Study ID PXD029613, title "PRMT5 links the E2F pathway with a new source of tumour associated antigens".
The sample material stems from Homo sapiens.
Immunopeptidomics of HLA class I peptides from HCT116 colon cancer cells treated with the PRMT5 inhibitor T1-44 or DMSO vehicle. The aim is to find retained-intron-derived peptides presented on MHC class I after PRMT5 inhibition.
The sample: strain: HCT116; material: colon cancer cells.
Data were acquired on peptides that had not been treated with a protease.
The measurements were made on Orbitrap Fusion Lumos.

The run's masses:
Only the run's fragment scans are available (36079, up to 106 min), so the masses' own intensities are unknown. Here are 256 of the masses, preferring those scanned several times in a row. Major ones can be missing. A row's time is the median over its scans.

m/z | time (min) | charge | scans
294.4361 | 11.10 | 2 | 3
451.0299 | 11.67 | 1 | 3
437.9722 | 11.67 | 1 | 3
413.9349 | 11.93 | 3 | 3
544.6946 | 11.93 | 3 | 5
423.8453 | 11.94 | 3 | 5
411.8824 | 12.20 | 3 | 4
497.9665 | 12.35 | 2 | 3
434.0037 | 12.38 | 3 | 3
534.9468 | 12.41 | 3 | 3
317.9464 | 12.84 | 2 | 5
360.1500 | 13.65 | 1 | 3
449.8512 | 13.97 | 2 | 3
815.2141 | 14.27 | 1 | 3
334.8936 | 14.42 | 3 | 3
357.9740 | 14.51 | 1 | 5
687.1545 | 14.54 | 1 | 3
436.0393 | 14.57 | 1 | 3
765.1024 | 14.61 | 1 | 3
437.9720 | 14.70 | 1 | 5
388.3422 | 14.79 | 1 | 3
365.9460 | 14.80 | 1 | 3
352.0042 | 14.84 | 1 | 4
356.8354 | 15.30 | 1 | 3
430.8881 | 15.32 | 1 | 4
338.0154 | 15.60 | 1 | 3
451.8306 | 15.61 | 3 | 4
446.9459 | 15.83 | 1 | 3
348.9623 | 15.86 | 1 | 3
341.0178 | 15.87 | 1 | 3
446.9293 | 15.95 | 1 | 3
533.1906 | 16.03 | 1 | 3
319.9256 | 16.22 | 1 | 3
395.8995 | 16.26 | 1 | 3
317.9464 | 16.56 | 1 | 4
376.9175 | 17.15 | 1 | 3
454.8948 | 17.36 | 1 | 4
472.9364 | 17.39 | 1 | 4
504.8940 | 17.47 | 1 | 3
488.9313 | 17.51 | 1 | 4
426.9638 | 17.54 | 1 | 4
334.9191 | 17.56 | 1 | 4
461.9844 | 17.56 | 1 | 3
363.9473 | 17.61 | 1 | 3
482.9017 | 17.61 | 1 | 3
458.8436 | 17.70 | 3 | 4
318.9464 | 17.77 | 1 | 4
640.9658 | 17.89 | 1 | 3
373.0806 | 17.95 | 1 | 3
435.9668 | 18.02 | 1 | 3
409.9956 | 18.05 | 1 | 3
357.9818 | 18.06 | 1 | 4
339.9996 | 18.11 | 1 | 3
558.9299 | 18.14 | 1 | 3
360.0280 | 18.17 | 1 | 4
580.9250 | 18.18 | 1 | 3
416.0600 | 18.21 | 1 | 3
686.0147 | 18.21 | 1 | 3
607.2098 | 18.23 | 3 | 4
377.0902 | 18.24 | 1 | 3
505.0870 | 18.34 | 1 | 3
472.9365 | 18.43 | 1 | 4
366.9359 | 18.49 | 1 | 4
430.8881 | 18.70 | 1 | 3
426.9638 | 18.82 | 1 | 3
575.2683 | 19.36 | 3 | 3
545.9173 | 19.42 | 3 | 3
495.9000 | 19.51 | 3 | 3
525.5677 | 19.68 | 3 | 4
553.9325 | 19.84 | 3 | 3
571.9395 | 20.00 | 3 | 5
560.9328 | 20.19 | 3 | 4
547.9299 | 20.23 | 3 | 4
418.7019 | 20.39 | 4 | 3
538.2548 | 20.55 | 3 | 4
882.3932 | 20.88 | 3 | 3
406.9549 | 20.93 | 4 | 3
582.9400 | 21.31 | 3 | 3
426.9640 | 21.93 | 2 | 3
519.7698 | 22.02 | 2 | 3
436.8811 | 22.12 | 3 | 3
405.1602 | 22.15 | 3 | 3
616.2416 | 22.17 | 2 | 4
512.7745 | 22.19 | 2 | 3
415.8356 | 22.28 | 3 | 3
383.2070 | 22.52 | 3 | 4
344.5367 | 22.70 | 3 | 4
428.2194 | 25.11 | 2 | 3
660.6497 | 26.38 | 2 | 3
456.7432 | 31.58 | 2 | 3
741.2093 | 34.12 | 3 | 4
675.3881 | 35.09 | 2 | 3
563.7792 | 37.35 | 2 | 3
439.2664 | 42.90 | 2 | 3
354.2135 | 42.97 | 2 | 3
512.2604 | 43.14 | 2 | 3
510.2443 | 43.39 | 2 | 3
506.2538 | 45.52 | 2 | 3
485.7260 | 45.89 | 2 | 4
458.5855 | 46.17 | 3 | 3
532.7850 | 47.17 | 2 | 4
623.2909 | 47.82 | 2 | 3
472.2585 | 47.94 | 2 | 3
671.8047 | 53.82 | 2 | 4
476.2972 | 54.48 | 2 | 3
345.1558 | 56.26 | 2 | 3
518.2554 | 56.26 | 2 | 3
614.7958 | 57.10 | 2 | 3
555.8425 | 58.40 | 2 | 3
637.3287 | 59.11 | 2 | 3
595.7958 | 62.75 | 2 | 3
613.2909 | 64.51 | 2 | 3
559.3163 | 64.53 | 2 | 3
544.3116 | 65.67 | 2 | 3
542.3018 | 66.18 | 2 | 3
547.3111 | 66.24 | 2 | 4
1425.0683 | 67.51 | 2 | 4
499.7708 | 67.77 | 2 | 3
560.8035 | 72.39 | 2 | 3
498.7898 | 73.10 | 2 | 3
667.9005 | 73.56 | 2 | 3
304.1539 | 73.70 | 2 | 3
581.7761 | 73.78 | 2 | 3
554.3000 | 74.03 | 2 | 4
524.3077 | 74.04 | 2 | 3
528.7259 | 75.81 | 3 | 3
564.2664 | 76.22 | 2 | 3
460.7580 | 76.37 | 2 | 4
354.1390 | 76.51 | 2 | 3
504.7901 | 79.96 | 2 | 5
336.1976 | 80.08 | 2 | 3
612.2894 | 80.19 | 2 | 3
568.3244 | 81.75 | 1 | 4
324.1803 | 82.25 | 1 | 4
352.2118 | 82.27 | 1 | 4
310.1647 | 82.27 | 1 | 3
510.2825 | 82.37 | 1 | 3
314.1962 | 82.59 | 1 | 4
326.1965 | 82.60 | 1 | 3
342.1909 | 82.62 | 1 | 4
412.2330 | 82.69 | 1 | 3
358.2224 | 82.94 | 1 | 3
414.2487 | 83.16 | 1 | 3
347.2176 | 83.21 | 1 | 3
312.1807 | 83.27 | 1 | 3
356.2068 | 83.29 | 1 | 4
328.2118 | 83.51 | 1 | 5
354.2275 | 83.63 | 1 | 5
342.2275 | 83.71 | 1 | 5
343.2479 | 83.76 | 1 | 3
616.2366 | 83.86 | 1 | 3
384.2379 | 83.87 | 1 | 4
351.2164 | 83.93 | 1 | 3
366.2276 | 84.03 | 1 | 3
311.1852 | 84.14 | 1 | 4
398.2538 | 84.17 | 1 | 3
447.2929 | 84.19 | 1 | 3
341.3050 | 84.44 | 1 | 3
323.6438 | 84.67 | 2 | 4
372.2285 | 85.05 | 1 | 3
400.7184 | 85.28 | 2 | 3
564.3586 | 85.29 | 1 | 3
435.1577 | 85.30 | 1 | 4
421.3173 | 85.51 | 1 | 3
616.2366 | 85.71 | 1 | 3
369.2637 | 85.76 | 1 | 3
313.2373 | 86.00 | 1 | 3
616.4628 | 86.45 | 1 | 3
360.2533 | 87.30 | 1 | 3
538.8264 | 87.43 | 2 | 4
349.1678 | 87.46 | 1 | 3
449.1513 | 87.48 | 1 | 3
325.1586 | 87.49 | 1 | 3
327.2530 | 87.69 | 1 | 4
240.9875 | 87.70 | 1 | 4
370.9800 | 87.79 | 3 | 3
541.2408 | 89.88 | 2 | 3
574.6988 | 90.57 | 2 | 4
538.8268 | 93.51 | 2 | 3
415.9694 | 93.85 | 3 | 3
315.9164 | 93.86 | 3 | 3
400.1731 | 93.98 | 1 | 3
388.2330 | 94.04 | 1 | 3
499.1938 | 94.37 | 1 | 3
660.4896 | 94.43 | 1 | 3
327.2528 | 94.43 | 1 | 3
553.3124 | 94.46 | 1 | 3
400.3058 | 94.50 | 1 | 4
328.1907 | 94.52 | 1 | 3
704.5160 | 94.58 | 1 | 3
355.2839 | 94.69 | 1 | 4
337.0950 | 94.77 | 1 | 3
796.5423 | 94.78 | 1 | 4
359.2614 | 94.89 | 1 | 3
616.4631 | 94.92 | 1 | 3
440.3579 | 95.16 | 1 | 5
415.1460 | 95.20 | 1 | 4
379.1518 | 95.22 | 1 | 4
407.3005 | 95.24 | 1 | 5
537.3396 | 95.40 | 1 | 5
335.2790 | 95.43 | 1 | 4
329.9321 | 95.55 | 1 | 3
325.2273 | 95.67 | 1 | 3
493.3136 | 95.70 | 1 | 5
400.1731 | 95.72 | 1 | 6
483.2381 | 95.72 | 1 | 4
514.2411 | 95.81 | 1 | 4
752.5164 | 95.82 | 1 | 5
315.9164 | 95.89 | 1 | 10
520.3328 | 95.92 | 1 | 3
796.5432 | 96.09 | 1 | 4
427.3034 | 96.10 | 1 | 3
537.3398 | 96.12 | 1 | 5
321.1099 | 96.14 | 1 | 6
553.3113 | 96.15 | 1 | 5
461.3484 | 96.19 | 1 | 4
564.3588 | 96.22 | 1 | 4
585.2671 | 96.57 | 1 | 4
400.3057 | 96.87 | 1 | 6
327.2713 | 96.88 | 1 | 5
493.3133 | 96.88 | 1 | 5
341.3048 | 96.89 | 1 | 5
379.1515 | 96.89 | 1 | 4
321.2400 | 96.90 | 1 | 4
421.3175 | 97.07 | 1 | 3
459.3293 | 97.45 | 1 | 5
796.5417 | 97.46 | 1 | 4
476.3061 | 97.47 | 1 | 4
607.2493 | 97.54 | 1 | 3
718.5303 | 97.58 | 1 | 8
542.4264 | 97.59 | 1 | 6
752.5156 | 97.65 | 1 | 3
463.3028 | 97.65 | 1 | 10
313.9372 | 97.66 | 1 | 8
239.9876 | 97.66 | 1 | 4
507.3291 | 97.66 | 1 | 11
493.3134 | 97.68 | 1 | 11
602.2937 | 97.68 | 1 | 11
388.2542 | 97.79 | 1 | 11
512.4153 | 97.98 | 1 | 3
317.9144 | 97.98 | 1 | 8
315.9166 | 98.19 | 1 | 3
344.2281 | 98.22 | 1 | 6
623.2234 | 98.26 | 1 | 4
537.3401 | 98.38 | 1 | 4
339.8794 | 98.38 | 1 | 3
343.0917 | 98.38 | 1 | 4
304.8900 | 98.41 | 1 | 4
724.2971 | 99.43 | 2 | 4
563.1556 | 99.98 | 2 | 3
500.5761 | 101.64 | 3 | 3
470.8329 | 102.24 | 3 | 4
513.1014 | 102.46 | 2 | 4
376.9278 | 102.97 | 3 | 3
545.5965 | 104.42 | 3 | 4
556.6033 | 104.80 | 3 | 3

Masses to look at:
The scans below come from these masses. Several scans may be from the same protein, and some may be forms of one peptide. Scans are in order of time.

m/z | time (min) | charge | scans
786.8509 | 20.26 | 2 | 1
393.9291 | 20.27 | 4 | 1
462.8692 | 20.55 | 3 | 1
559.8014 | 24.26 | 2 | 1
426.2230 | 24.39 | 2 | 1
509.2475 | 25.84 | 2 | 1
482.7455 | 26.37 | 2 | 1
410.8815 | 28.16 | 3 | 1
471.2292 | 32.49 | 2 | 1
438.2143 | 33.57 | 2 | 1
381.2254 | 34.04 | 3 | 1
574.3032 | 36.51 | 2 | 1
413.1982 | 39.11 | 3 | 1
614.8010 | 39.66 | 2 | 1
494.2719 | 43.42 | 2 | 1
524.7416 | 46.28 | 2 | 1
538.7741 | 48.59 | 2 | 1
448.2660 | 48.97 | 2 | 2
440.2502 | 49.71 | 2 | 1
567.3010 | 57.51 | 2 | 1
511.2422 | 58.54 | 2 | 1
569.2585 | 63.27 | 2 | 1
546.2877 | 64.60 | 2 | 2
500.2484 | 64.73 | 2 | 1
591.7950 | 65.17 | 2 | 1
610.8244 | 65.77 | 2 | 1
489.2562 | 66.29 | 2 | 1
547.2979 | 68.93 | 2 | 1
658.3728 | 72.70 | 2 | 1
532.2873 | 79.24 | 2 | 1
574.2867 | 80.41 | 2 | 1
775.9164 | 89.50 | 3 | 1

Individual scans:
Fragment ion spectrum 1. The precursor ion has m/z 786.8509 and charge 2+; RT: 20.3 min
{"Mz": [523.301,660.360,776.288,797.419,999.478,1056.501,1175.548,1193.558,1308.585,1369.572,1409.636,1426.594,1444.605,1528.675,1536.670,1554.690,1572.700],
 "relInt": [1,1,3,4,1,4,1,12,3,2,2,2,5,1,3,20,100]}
Likeliest peptide: YTDHGSDHHYRGK (firm)
Explained peaks:
y4	523.301
y5	660.360
y6	797.419
y8	999.478
y9	1056.501
y10	1193.558
y11	1308.585
y12	1409.636
b7	776.288
b11	1369.572
b12	1426.594
y10-H2O	1175.548
prec	1572.700

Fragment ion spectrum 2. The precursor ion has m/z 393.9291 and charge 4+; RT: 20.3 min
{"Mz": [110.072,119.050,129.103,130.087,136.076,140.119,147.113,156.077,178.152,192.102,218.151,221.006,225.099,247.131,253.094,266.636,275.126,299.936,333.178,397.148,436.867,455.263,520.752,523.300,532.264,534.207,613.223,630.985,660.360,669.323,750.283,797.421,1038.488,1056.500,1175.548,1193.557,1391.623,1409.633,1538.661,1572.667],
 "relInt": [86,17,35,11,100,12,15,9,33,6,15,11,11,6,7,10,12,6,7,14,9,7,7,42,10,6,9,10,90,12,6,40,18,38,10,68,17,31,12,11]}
The same neutral mass as scan 1, in a different charge state and at about the same time. Shared peaks include scan 1's y4, y5, y6, y9, y10 and y12.
Likeliest peptide: YTDHGSDHHYRGK (firm)
Explained peaks:
y1	147.113
y4	523.300
y5	660.360
y6	797.421
y9	1056.500
y10	1193.557
y11^3	436.867
y12	1409.633
y1-H2O	129.103
y1-NH3	130.087
y9-H2O	1038.488
y10-H2O	1175.548
y12-H2O	1391.623
internal DH-CO	225.099
internal HH-CO	247.131
internal DH	253.094
internal HH	275.126
internal DHGS	397.148
Imm-H	110.072
Imm-Y	136.076

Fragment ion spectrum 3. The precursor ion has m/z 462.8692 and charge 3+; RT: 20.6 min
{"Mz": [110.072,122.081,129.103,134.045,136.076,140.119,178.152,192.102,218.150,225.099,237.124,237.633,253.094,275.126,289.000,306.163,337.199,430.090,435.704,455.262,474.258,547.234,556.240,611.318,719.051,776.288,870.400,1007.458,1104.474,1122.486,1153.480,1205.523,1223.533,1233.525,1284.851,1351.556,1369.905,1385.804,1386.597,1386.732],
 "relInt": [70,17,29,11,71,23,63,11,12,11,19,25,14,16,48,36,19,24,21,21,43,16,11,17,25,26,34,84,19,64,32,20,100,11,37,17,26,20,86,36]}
Compared with scan 1, the neutral mass is about 186.10 Da lighter. The peaks in common include that scan's b7. Moved by the same mass: scan 1's y4 to 337.199 (y2 here), y5 to 474.258 (y3 here), y6 to 611.318 (y4 here), y9 to 870.400 (y7 here), y10 to 1007.458 (y8 here).
Likeliest peptide: YTDHGSDHHYR-(amid) (firm)
Explained peaks:
y2	337.199
y3	474.258
y3^2	237.633
y4	611.318
y4^2	306.163
y7	870.400
y7^2	435.704
y8	1007.458
y9	1122.486
y10	1223.533
b7	776.288
y9-H2O	1104.474
y10-H2O	1205.523
a2	237.124
prec	1386.597
internal DH-CO	225.099
internal DH	253.094
internal HH	275.126
Imm-H	110.072
Imm-Y	136.076

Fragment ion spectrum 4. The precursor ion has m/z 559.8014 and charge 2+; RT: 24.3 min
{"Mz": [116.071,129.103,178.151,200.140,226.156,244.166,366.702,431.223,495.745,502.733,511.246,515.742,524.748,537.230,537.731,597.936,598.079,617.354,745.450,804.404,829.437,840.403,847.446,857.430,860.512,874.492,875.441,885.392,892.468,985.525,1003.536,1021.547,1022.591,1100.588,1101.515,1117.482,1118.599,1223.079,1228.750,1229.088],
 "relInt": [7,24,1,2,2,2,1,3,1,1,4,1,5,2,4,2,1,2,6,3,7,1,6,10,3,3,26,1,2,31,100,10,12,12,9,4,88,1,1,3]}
Likeliest peptide: EEKRNFAKP (firm)
Explained peaks:
y1	116.071
y2	244.166
y7	860.512
b6	804.404
b7	875.441
b8	1003.536
y2-H2O	226.156
b7-H2O	857.430
b8-H2O	985.525
a7	847.446
prec	1118.599
internal AK	200.140

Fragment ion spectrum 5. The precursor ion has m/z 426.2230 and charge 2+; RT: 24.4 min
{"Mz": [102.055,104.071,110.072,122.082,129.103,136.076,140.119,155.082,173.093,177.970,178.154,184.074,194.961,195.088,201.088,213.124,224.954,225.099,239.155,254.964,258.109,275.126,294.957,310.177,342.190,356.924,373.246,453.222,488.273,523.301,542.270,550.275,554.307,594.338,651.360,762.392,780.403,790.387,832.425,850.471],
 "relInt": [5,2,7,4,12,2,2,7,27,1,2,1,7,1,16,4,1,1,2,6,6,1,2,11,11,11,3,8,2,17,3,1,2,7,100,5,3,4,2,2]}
Likeliest peptide: AEGAGRPPP (firm)
Explained peaks:
y2	213.124
y3	310.177
y5	523.301
y6	594.338
y7	651.360
y8	780.403
b2	201.088
b3	258.109
b6	542.270
y8-H2O	762.392
a2	173.093
internal GAGR	342.190
Imm-E	102.055

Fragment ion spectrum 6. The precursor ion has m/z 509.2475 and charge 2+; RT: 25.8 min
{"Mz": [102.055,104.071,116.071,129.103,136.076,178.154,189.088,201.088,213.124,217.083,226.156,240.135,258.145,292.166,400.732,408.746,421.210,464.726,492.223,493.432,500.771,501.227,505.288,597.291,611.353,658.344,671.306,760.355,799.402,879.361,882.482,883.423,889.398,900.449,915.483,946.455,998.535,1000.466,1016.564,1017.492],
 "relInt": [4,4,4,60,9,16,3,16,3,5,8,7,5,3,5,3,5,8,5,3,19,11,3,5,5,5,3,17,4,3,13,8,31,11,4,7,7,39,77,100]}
Likeliest peptide: KEYKSYEA (firm)
Explained peaks:
y5	597.291
y6	760.355
y7	889.398
b2	258.145
b3	421.210
b6	799.402
b7^2	464.726
y2-H2O	201.088
b2-H2O	240.135
prec	1017.492
Imm-E	102.055
Imm-Y	136.076

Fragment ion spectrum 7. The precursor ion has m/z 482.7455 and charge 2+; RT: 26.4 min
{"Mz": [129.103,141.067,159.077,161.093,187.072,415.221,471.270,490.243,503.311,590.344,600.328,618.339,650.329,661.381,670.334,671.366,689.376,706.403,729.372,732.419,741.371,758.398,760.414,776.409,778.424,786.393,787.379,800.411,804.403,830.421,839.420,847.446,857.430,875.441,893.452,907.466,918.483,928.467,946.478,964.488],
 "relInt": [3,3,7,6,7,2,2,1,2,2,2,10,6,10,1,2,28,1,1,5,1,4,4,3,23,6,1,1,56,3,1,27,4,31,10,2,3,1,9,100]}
Likeliest peptide: GEKRFADAA (firm)
Explained peaks:
y2	161.093
y6	650.329
y7	778.424
y8	907.466
b2	187.072
b4	471.270
b5	618.339
b6	689.376
b7	804.403
b8	875.441
y7-H2O	760.414
b5-H2O	600.328
b6-H2O	671.366
b7-H2O	786.393
b7-NH3	787.379
b8-H2O	857.430
a2	159.077
a5	590.344
a6	661.381
a7	776.409
a8	847.446
prec	964.488
internal RFAD	490.243
internal KRFA	503.311

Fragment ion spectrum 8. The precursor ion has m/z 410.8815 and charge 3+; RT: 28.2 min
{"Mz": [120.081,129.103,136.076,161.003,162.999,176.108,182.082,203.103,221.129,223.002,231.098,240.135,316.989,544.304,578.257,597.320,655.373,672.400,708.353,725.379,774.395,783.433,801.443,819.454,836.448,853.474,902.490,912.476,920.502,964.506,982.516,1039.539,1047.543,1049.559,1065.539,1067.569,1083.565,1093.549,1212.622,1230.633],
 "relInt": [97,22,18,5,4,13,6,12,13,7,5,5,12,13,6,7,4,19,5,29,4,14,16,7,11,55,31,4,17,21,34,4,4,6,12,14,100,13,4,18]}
Likeliest peptide: FTEKQRMKY (firm)
Explained peaks:
y1	182.082
y4	597.320
y5	725.379
y6	853.474
y7	982.516
y8	1083.565
b8	1049.559
y5-NH3	708.353
y6-NH3	836.448
y7-H2O	964.506
a2	221.129
prec	1230.633
internal TE-CO	203.103
internal TE	231.098
internal KQRM	544.304
Imm-F	120.081
Imm-Y	136.076

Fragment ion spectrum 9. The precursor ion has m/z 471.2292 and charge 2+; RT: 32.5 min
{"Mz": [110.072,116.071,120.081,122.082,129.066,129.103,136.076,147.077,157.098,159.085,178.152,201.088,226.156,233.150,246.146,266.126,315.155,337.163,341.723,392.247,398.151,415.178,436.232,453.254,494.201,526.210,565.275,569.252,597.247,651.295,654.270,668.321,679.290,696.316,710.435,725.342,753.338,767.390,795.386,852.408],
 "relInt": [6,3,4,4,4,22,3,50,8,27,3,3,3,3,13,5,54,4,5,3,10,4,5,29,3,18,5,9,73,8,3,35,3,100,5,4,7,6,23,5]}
Likeliest peptide: MEHQAVVGA (firm)
Explained peaks:
y2	147.077
y3	246.146
b3	398.151
b4	526.210
b5	597.247
b6	696.316
b7	795.386
b8	852.408
y2-H2O	129.066
b6-NH3	679.290
a5	569.252
a6	668.321
a7	767.390
internal VG-CO	129.103
internal VG	157.098
internal HQ	266.126
internal HQA	337.163
internal HQAV	436.232
Imm-H	110.072

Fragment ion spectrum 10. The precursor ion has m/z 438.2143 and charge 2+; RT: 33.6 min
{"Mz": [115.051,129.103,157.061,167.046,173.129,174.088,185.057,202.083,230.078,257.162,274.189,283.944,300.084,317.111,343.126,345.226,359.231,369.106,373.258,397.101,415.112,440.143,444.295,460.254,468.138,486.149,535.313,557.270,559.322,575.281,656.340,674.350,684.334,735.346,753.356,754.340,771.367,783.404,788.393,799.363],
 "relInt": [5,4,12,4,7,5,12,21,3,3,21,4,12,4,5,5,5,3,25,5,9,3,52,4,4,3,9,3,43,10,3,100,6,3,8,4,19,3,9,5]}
Likeliest peptide: SNDDAVRV (firm)
Explained peaks:
y2	274.189
y3	373.258
y4	444.295
y5	559.322
y6	674.350
y7	788.393
b2	202.083
b3	317.111
y2-NH3	257.162
y6-H2O	656.340
y7-NH3	771.367
b2-NH3	185.057
b3-NH3	300.084
b4-NH3	415.112
b5-NH3	486.149
a2	174.088
internal ND	230.078

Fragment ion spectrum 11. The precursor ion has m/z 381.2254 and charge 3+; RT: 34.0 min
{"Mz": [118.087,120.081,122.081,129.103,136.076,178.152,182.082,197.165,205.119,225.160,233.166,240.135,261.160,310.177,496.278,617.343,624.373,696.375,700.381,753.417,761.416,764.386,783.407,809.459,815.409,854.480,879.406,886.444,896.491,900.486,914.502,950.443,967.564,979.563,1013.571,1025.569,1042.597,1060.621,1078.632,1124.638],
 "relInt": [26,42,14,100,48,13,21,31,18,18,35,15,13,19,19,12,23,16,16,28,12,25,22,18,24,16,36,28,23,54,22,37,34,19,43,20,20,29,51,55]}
Likeliest peptide: KLFEKKYSV (firm)
Explained peaks:
y1	118.087
y2	205.119
y4	496.278
y5	624.373
y6	753.417
y7	900.486
y8	1013.571
b2-NH3	225.160
Imm-F	120.081
Imm-Y	136.076

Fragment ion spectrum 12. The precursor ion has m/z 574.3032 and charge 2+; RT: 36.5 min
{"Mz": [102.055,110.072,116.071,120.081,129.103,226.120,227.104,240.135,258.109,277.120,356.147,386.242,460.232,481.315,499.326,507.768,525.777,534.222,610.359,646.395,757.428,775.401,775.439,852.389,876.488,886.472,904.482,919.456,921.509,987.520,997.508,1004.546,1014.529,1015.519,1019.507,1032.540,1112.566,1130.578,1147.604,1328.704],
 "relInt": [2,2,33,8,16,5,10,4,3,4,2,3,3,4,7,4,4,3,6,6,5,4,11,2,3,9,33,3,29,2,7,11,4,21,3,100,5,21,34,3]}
Likeliest peptide: KEKIFEEQP (firm)
Explained peaks:
y1	116.071
y8	1019.507
b3	386.242
b4	499.326
b5	646.395
b6	775.439
b7	904.482
b8	1032.540
y2-H2O	226.120
y2-NH3	227.104
y3-NH3	356.147
b2-H2O	240.135
b4-H2O	481.315
b6-H2O	757.428
b7-H2O	886.472
b8-H2O	1014.529
b8-NH3	1015.519
b8-H2O^2	507.768
a7	876.488
a8	1004.546
prec	1147.604
internal EQ	258.109
internal FE	277.120
internal FEEQ	534.222
Imm-E	102.055
Imm-F	120.081

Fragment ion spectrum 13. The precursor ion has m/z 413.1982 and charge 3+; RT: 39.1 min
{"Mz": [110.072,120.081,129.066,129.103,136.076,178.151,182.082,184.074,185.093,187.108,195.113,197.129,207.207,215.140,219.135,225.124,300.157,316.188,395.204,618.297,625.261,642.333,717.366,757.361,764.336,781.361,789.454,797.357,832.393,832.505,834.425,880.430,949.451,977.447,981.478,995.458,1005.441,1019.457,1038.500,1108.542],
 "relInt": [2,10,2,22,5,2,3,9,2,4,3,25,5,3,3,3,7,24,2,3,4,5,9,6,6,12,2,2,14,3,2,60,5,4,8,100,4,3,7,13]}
Likeliest peptide: ELDVRDRDGY (firm)
Explained peaks:
y1	182.082
y5	625.261
y6	781.361
y7	880.430
y8	995.458
y9	1108.542
y6-NH3	764.336
y8-H2O	977.447
b2-H2O	225.124
b8-H2O	981.478
b9-H2O	1038.500
a2	215.140
Imm-Y	136.076

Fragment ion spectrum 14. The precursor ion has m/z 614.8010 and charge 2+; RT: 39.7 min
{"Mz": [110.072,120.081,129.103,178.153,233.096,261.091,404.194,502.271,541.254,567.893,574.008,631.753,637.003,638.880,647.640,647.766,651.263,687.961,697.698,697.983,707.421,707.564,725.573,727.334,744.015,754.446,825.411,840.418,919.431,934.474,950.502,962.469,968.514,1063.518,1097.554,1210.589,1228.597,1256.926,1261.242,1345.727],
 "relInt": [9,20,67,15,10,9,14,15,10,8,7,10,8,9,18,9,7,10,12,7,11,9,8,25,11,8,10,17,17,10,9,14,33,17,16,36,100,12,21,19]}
Likeliest peptide: MEKIWHHTF (firm)
Explained peaks:
y3	404.194
y4	541.254
y5	727.334
y6	840.418
y7	968.514
y8	1097.554
b2	261.091
b4	502.271
b6	825.411
b7	962.469
b8	1063.518
y7-H2O	950.502
a2	233.096
a7	934.474
prec	1228.597
Imm-H	110.072
Imm-F	120.081

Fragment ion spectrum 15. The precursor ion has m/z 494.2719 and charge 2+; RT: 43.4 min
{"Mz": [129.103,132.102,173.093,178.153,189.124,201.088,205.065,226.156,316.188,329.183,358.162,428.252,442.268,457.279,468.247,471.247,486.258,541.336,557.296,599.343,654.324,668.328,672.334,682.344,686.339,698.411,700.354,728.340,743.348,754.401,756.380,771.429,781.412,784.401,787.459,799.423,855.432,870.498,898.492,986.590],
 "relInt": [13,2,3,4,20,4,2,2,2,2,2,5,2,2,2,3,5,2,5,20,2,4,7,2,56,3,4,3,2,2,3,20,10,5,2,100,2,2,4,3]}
Likeliest peptide: AEKVEEIVA (firm)
Explained peaks:
y2	189.124
y7	787.459
b2	201.088
b3	329.183
b4	428.252
b5	557.296
b6	686.339
b7	799.423
b8	898.492
b6-H2O	668.328
b7-H2O	781.412
a2	173.093
a7	771.429
a8	870.498
internal VEE	358.162
internal VEEI	471.247
internal EKVE	486.258

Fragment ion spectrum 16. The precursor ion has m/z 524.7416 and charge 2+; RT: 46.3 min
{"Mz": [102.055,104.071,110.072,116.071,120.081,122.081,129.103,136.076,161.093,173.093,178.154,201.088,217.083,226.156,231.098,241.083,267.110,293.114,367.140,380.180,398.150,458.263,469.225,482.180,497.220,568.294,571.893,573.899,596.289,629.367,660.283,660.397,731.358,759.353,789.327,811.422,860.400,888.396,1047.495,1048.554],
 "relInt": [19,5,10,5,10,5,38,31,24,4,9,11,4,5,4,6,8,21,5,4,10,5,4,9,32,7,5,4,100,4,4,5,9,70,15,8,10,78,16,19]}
Likeliest peptide: HEMVVYEAA (firm)
Explained peaks:
y2	161.093
b2	267.110
b3	398.150
b4	497.220
b5	596.289
b6	759.353
b6^2	380.180
b7	888.396
a4	469.225
a5	568.294
a6	731.358
a7	860.400
internal EA-CO	173.093
internal EA	201.088
internal YE	293.114
Imm-E	102.055
Imm-H	110.072
Imm-Y	136.076

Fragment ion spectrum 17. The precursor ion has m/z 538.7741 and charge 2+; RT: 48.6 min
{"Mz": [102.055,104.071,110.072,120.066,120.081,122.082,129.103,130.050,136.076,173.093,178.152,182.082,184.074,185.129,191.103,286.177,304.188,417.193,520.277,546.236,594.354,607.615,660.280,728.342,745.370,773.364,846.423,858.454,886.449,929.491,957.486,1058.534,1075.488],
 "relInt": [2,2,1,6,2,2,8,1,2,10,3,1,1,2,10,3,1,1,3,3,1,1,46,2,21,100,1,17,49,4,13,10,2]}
Likeliest peptide: REMENIIAT (firm)
Explained peaks:
y1	120.066
y2	191.103
y3	304.188
b3	417.193
b4	546.236
b5	660.280
b6	773.364
b7	886.449
b8	957.486
y1-H2O	102.055
y2-H2O	173.093
y3-H2O	286.177
a6	745.370
a7	858.454
a8	929.491
internal IA	185.129

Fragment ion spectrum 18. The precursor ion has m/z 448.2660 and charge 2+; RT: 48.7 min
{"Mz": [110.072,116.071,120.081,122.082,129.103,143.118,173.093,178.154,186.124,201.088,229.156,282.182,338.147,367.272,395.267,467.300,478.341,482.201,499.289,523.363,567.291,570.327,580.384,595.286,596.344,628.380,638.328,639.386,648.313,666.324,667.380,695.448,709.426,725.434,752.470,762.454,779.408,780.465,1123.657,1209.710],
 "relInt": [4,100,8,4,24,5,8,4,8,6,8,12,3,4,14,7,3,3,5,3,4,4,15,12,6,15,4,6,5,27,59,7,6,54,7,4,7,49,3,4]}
Likeliest peptide: AEGKPLALP (firm)
Explained peaks:
y1	116.071
y2	229.156
y7	695.448
b2	201.088
b6	596.344
b7	667.380
b8	780.465
y3-H2O	282.182
y4-H2O	395.267
b8-H2O	762.454
a2	173.093
a7	639.386
a8	752.470
internal GK	186.124

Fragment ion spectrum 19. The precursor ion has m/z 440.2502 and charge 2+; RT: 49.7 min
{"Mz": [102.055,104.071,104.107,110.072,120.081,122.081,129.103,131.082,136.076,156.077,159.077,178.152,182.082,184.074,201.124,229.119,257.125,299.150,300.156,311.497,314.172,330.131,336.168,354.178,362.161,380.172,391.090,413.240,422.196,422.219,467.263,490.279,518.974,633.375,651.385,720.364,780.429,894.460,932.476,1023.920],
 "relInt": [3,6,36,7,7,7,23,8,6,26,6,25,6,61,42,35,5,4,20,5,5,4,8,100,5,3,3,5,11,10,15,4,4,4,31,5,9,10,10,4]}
Likeliest peptide: VEALIPTH (firm)
Explained peaks:
y1	156.077
y2	257.125
y3	354.178
y4	467.263
y6	651.385
y7	780.429
b2	229.119
b3	300.156
b4	413.240
y3-H2O	336.168
y6-H2O	633.375
a2	201.124
internal EAL	314.172
Imm-E	102.055
Imm-H	110.072

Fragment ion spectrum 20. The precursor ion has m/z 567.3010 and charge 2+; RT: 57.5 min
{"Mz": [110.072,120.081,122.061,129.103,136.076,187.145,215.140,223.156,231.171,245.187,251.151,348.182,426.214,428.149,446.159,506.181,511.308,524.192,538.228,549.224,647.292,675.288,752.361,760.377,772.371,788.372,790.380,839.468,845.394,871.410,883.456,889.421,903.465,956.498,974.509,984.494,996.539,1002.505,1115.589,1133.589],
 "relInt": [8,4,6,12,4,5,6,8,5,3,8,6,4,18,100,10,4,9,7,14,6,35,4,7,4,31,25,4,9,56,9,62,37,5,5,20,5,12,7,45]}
Likeliest peptide: HIDGDHLTLL (firm)
Explained peaks:
y2	245.187
y8	883.456
y9	996.539
b2	251.151
b5	538.228
b6	675.288
b7	788.372
b8	889.421
b9	1002.505
b8-H2O	871.410
b9-H2O	984.494
a2	223.156
a6	647.292
a7	760.377
a9	974.509
internal LT-CO	187.145
internal LT	215.140
Imm-H	110.072

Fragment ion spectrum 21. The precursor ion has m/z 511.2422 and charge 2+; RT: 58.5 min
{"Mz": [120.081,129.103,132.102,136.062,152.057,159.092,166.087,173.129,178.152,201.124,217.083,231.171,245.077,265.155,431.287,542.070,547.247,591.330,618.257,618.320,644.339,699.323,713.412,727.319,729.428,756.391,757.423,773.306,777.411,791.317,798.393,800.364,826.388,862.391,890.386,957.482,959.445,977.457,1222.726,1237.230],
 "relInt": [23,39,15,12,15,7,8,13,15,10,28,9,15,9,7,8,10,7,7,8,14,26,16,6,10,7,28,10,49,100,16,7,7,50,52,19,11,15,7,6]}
Likeliest peptide: DEWRGM(ox)VL (firm)
Explained peaks:
y1	132.102
y2	231.171
y5	591.330
y6	777.411
b2	245.077
b6	791.317
b7	890.386
y6-CH4SO	713.412
b6-CH4SO	727.319
b6-H2O	773.306
b7-CH4SO	826.388
a2	217.083
a7	862.391
internal WRGM(ox)	547.247
Imm-W	159.092

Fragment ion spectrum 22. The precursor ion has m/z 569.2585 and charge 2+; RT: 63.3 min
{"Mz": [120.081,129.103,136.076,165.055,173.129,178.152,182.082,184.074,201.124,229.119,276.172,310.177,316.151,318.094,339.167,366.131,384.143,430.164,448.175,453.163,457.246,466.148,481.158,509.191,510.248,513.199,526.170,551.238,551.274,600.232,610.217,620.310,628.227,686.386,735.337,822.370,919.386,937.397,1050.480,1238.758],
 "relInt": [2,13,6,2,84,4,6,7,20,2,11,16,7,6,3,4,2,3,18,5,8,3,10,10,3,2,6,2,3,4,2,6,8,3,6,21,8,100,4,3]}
Likeliest peptide: SLDSDYFKY (firm)
Explained peaks:
y1	182.082
y2	310.177
y3	457.246
y4	620.310
y5	735.337
y6	822.370
y7	937.397
y8	1050.480
b2	201.124
b3	316.151
y7-H2O	919.386
a2	173.129
internal LD	229.119
internal FK	276.172
internal DSD	318.094
internal SDY	366.131
internal DSDY	481.158
internal SDYF	513.199
Imm-F	120.081
Imm-Y	136.076

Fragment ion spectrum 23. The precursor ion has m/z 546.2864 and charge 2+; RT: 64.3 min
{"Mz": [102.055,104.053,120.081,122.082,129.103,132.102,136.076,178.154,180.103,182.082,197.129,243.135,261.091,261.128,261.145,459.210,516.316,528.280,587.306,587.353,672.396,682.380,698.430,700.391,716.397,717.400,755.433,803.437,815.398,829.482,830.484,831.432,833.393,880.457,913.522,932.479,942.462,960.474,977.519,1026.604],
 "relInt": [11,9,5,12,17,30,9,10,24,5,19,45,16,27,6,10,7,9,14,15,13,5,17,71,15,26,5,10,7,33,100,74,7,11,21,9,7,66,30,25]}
Likeliest peptide: KLSEEIMEI (tentative); or KESLELMEL (tentative)
Explained peaks for the first candidate:
y1	132.102
y2	261.145
b5	587.306
b6	700.391
b7	831.432
b8	960.474
y2-H2O	243.135
b6-H2O	682.380
b8-H2O	942.462
a6	672.396
a7	803.437
a8	932.479
internal LSEE	459.210
Imm-E	102.055
Imm-M	104.053
Probably mixed in: IM(ox)LEALERV/2 at m/z 545.30, with b2 261.128, y4 516.316, y5 587.353, y6 716.397, y7 829.482

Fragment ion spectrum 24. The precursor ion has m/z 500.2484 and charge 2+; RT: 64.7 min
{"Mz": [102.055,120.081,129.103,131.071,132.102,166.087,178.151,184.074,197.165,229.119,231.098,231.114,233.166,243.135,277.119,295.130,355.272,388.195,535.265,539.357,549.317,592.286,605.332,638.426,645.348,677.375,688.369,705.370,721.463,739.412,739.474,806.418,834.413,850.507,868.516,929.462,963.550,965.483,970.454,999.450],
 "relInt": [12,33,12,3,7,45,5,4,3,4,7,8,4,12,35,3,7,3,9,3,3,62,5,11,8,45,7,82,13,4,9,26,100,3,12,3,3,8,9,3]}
Likeliest peptide: RSSGFGLEF (firm)
Explained peaks:
y1	166.087
y2	295.130
b4	388.195
b5	535.265
b6	592.286
b7	705.370
b8	834.413
y2-H2O	277.119
a7	677.375
a8	806.418
internal LE	243.135
Imm-E	102.055
Imm-F	120.081
Probably mixed in: KLLPSVTEL/2 at m/z 500.31, with y1 132.102, b3 355.272, b5 539.357, b6 638.426, y6 645.348, b7 739.474, b8 868.516

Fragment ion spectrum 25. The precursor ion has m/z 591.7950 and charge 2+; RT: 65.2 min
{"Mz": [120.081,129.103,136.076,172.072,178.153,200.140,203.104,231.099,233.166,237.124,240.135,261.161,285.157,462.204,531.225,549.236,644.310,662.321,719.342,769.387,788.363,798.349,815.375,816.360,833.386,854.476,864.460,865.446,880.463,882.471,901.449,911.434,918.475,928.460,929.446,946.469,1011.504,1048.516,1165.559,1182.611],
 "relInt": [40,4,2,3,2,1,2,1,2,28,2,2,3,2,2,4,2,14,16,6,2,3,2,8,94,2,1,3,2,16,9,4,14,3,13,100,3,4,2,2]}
Likeliest peptide: KM(ox)DASLGNLFA (firm)
Explained peaks:
y2	237.124
b4	462.204
b5	549.236
b6	662.321
b7	719.342
b8	833.386
b9	946.469
b5-H2O	531.225
b6-H2O	644.310
b8-CH4SO	769.387
b8-H2O	815.375
b8-NH3	816.360
b9-CH4SO	882.471
b9-H2O	928.460
b9-NH3	929.446
a9	918.475
internal GN	172.072
internal LF-CO	233.166
internal LF	261.161
internal LGN	285.157
Imm-F	120.081

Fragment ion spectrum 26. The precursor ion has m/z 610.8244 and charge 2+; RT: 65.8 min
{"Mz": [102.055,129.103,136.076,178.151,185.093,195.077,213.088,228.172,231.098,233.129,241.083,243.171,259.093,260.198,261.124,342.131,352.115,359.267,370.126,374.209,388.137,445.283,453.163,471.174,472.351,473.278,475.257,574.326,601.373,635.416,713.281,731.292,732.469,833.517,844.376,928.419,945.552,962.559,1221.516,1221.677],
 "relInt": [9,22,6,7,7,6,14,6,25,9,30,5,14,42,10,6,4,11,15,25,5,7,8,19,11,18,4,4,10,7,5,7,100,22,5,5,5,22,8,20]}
Likeliest peptide: EEETPYLVKL (tentative); or EEETPYLVKI (tentative)
Explained peaks for the first candidate:
y2	260.198
y3	359.267
y4	472.351
y5	635.416
y6	732.469
y7	833.517
y8	962.559
b2	259.093
b3	388.137
y2-NH3	243.171
b2-H2O	241.083
b3-H2O	370.126
b4-H2O	471.174
b6-H2O	731.292
b7-H2O	844.376
a1	102.055
a2	231.098
internal VK	228.172
internal PY-CO	233.129
internal PY	261.124
internal PYL	374.209
internal PYLV	473.278
internal TPYL	475.257
internal PYLVK	601.373
Imm-Y	136.076

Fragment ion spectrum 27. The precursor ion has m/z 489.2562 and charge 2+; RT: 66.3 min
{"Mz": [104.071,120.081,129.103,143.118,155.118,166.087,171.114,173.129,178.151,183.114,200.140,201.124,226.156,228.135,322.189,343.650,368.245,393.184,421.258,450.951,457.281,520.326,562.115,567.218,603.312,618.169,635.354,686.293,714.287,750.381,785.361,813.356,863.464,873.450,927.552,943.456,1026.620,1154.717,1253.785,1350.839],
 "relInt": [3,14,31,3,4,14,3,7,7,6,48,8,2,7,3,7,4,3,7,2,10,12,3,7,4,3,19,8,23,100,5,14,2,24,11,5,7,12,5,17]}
Likeliest peptide: NIDDVVRF (firm)
Explained peaks:
y1	166.087
y2	322.189
y3	421.258
y4	520.326
y5	635.354
y6	750.381
y7	863.464
b2	228.135
a2	200.140
Imm-F	120.081

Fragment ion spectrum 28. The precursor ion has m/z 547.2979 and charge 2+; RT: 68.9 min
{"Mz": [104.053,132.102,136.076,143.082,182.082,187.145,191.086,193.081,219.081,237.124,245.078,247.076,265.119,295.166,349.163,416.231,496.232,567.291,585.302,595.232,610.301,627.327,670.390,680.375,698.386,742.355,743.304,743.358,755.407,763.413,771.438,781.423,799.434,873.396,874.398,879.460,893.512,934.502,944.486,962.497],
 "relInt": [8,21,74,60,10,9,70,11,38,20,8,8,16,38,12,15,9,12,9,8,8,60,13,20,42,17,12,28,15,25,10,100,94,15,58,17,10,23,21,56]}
Likeliest peptide: EADRLITYL (firm)
Explained peaks:
y1	132.102
y2	295.166
y7	893.512
b5	585.302
b6	698.386
b7	799.434
b8	962.497
b5-H2O	567.291
b6-H2O	680.375
b7-H2O	781.423
b8-H2O	944.486
a6	670.390
a7	771.438
a8	934.502
internal TY-CO	237.124
internal TY	265.119
Imm-Y	136.076
Probably mixed in: SMMDPNHFL/2 at m/z 546.24, with b2 219.081, y3 416.231, y5 627.327, y6 742.355, y7 873.396

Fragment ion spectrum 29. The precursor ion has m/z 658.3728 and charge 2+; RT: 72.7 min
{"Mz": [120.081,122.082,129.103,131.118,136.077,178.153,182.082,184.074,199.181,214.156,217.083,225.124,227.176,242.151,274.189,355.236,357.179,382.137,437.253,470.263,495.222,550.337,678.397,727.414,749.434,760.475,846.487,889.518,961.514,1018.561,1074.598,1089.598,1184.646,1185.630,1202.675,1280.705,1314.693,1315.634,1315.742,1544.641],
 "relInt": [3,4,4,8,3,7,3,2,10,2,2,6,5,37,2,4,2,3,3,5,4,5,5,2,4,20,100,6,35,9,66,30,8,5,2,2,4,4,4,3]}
Likeliest peptide: LQLDPAQIYRV (firm)
Explained peaks:
y2	274.189
y3	437.253
y4	550.337
y5	678.397
y6	749.434
y7	846.487
y8	961.514
y9	1074.598
b2	242.151
b3	355.236
b4	470.263
y10-H2O	1184.646
y10-NH3	1185.630
b2-NH3	225.124
a2	214.156
prec	1315.742
internal QLD	357.179
Imm-Y	136.077

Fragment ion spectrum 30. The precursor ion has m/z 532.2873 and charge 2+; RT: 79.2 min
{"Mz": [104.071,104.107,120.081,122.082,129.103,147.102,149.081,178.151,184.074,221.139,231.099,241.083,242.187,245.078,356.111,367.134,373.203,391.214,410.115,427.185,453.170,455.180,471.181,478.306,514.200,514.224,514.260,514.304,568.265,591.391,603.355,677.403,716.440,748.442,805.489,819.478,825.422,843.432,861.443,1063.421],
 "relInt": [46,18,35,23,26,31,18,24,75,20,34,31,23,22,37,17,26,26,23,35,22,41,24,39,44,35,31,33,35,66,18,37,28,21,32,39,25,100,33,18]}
Likeliest peptide: EEDVLKFLA (firm)
Explained peaks:
y4	478.306
y5	591.391
y7	805.489
b7	861.443
b2-H2O	241.083
b3-H2O	356.111
b4-H2O	455.180
b5-H2O	568.265
b7-H2O	843.432
a2	231.099
Imm-F	120.081

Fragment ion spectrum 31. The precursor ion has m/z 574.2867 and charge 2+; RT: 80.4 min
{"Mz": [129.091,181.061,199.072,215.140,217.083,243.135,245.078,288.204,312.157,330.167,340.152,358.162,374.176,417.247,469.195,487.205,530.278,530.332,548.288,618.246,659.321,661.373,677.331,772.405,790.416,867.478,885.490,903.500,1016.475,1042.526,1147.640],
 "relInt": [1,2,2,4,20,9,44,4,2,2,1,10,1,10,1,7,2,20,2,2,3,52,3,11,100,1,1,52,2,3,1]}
Likeliest peptide: DEIEMLERL (firm)
Explained peaks:
y2	288.204
y3	417.247
y4	530.332
y5	661.373
y6	790.416
y7	903.500
b2	245.078
b3	358.162
b4	487.205
b5	618.246
b8	1016.475
y6-H2O	772.405
y7-H2O	885.490
b3-H2O	340.152
b4-H2O	469.195
a2	217.083
a3	330.167
internal EI-CO	215.140
internal EI	243.135
internal IEM	374.176
internal MLER	530.278

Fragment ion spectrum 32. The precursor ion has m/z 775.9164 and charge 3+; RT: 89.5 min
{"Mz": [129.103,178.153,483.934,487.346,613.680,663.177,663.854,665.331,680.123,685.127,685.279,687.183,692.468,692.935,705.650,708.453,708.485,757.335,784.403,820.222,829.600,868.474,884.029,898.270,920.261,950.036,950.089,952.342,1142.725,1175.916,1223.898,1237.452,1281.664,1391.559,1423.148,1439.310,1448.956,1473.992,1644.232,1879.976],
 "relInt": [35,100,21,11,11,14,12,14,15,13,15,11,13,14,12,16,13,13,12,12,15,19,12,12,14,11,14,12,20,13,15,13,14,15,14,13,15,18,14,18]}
Likeliest peptide: unidentified

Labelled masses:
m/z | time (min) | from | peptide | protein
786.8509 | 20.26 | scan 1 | YTDHGSDHHYRGK | RBM7
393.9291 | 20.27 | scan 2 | YTDHGSDHHYRGK | RBM7
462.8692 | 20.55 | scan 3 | YTDHGSDHHYR-(amid) | RBM7
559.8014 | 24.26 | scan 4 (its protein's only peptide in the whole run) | EEKRNFAKP | UBN1 (rests on one peptide)
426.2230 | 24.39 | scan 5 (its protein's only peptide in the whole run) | AEGAGRPPP | FAM110A (rests on one peptide)
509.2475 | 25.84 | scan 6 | KEYKSYEA | RSL1D1
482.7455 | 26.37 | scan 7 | GEKRFADAA | NUP85
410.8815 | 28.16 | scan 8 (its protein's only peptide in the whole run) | FTEKQRMKY | ANKRD18A (rests on one peptide)
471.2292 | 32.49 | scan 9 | MEHQAVVGA | FARSA
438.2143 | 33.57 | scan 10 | SNDDAVRV | DVL1P1 (or a close relative)
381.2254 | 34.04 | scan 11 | KLFEKKYSV | TAF1B
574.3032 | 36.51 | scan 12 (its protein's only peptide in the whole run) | KEKIFEEQP | CABIN1 (rests on one peptide)
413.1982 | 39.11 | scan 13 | ELDVRDRDGY | ESPN
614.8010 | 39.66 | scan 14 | MEKIWHHTF | ACTB (or a close relative)
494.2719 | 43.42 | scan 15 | AEKVEEIVA | UBE4B
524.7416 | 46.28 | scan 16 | HEMVVYEAA | COPG1
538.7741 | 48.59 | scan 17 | REMENIIAT | ASCC3
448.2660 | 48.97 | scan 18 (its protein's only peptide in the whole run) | AEGKPLALP | PIK3C3 (rests on one peptide)
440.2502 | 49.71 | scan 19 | VEALIPTH | ESPN
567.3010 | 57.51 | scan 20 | HIDGDHLTLL | DHX15
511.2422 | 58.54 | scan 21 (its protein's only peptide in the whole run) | DEWRGM(ox)VL | SPIN1 (or a close relative) (rests on one peptide)
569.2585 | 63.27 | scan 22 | SLDSDYFKY | UBE4B
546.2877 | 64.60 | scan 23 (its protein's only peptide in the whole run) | KLSEEIMEI (uncertain) | ITGB3BP, if the peptide is right (rests on one peptide)
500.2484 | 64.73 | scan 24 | RSSGFGLEF | TRIP4
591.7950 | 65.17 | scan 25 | KM(ox)DASLGNLFA | FAM3C
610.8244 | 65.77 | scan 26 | EEETPYLVKL (I or L uncertain) | DVL1P1 (or a close relative)
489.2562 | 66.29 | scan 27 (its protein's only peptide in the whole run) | NIDDVVRF | PTEN (rests on one peptide)
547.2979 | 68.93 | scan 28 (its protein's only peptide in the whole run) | EADRLITYL | CUL4B (rests on one peptide)
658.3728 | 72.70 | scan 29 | LQLDPAQIYRV | APOBEC3B (or a close relative)
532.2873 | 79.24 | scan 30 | EEDVLKFLA | RPSA2 (or a close relative)
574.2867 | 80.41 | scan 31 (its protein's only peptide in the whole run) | DEIEMLERL | GRIN2D (rests on one peptide)
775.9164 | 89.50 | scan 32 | unlabelled | -

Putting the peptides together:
- Scans 1, 2 and 3: 2 peptides of RNA-binding protein 7 (RBM7, Q9Y580). These scans cover residues 219-231 of its 266 residues.
- Scans 10 and 26: 2 peptides of Putative segment polarity protein dishevelled homolog DVL1P1 (DVL1P1, P54792). These scans cover residues 12-21 and 313-320 of its 670 residues. Each could also come from a close relative.
- Scans 13 and 19: 2 peptides of Espin (ESPN, B1AK53). These scans cover residues 297-306 and 736-743 of its 854 residues.
- Scans 15 and 22: 2 peptides of Ubiquitin conjugation factor E4 B (UBE4B, O95155). These scans cover residues 535-543 and 1208-1216 of its 1302 residues.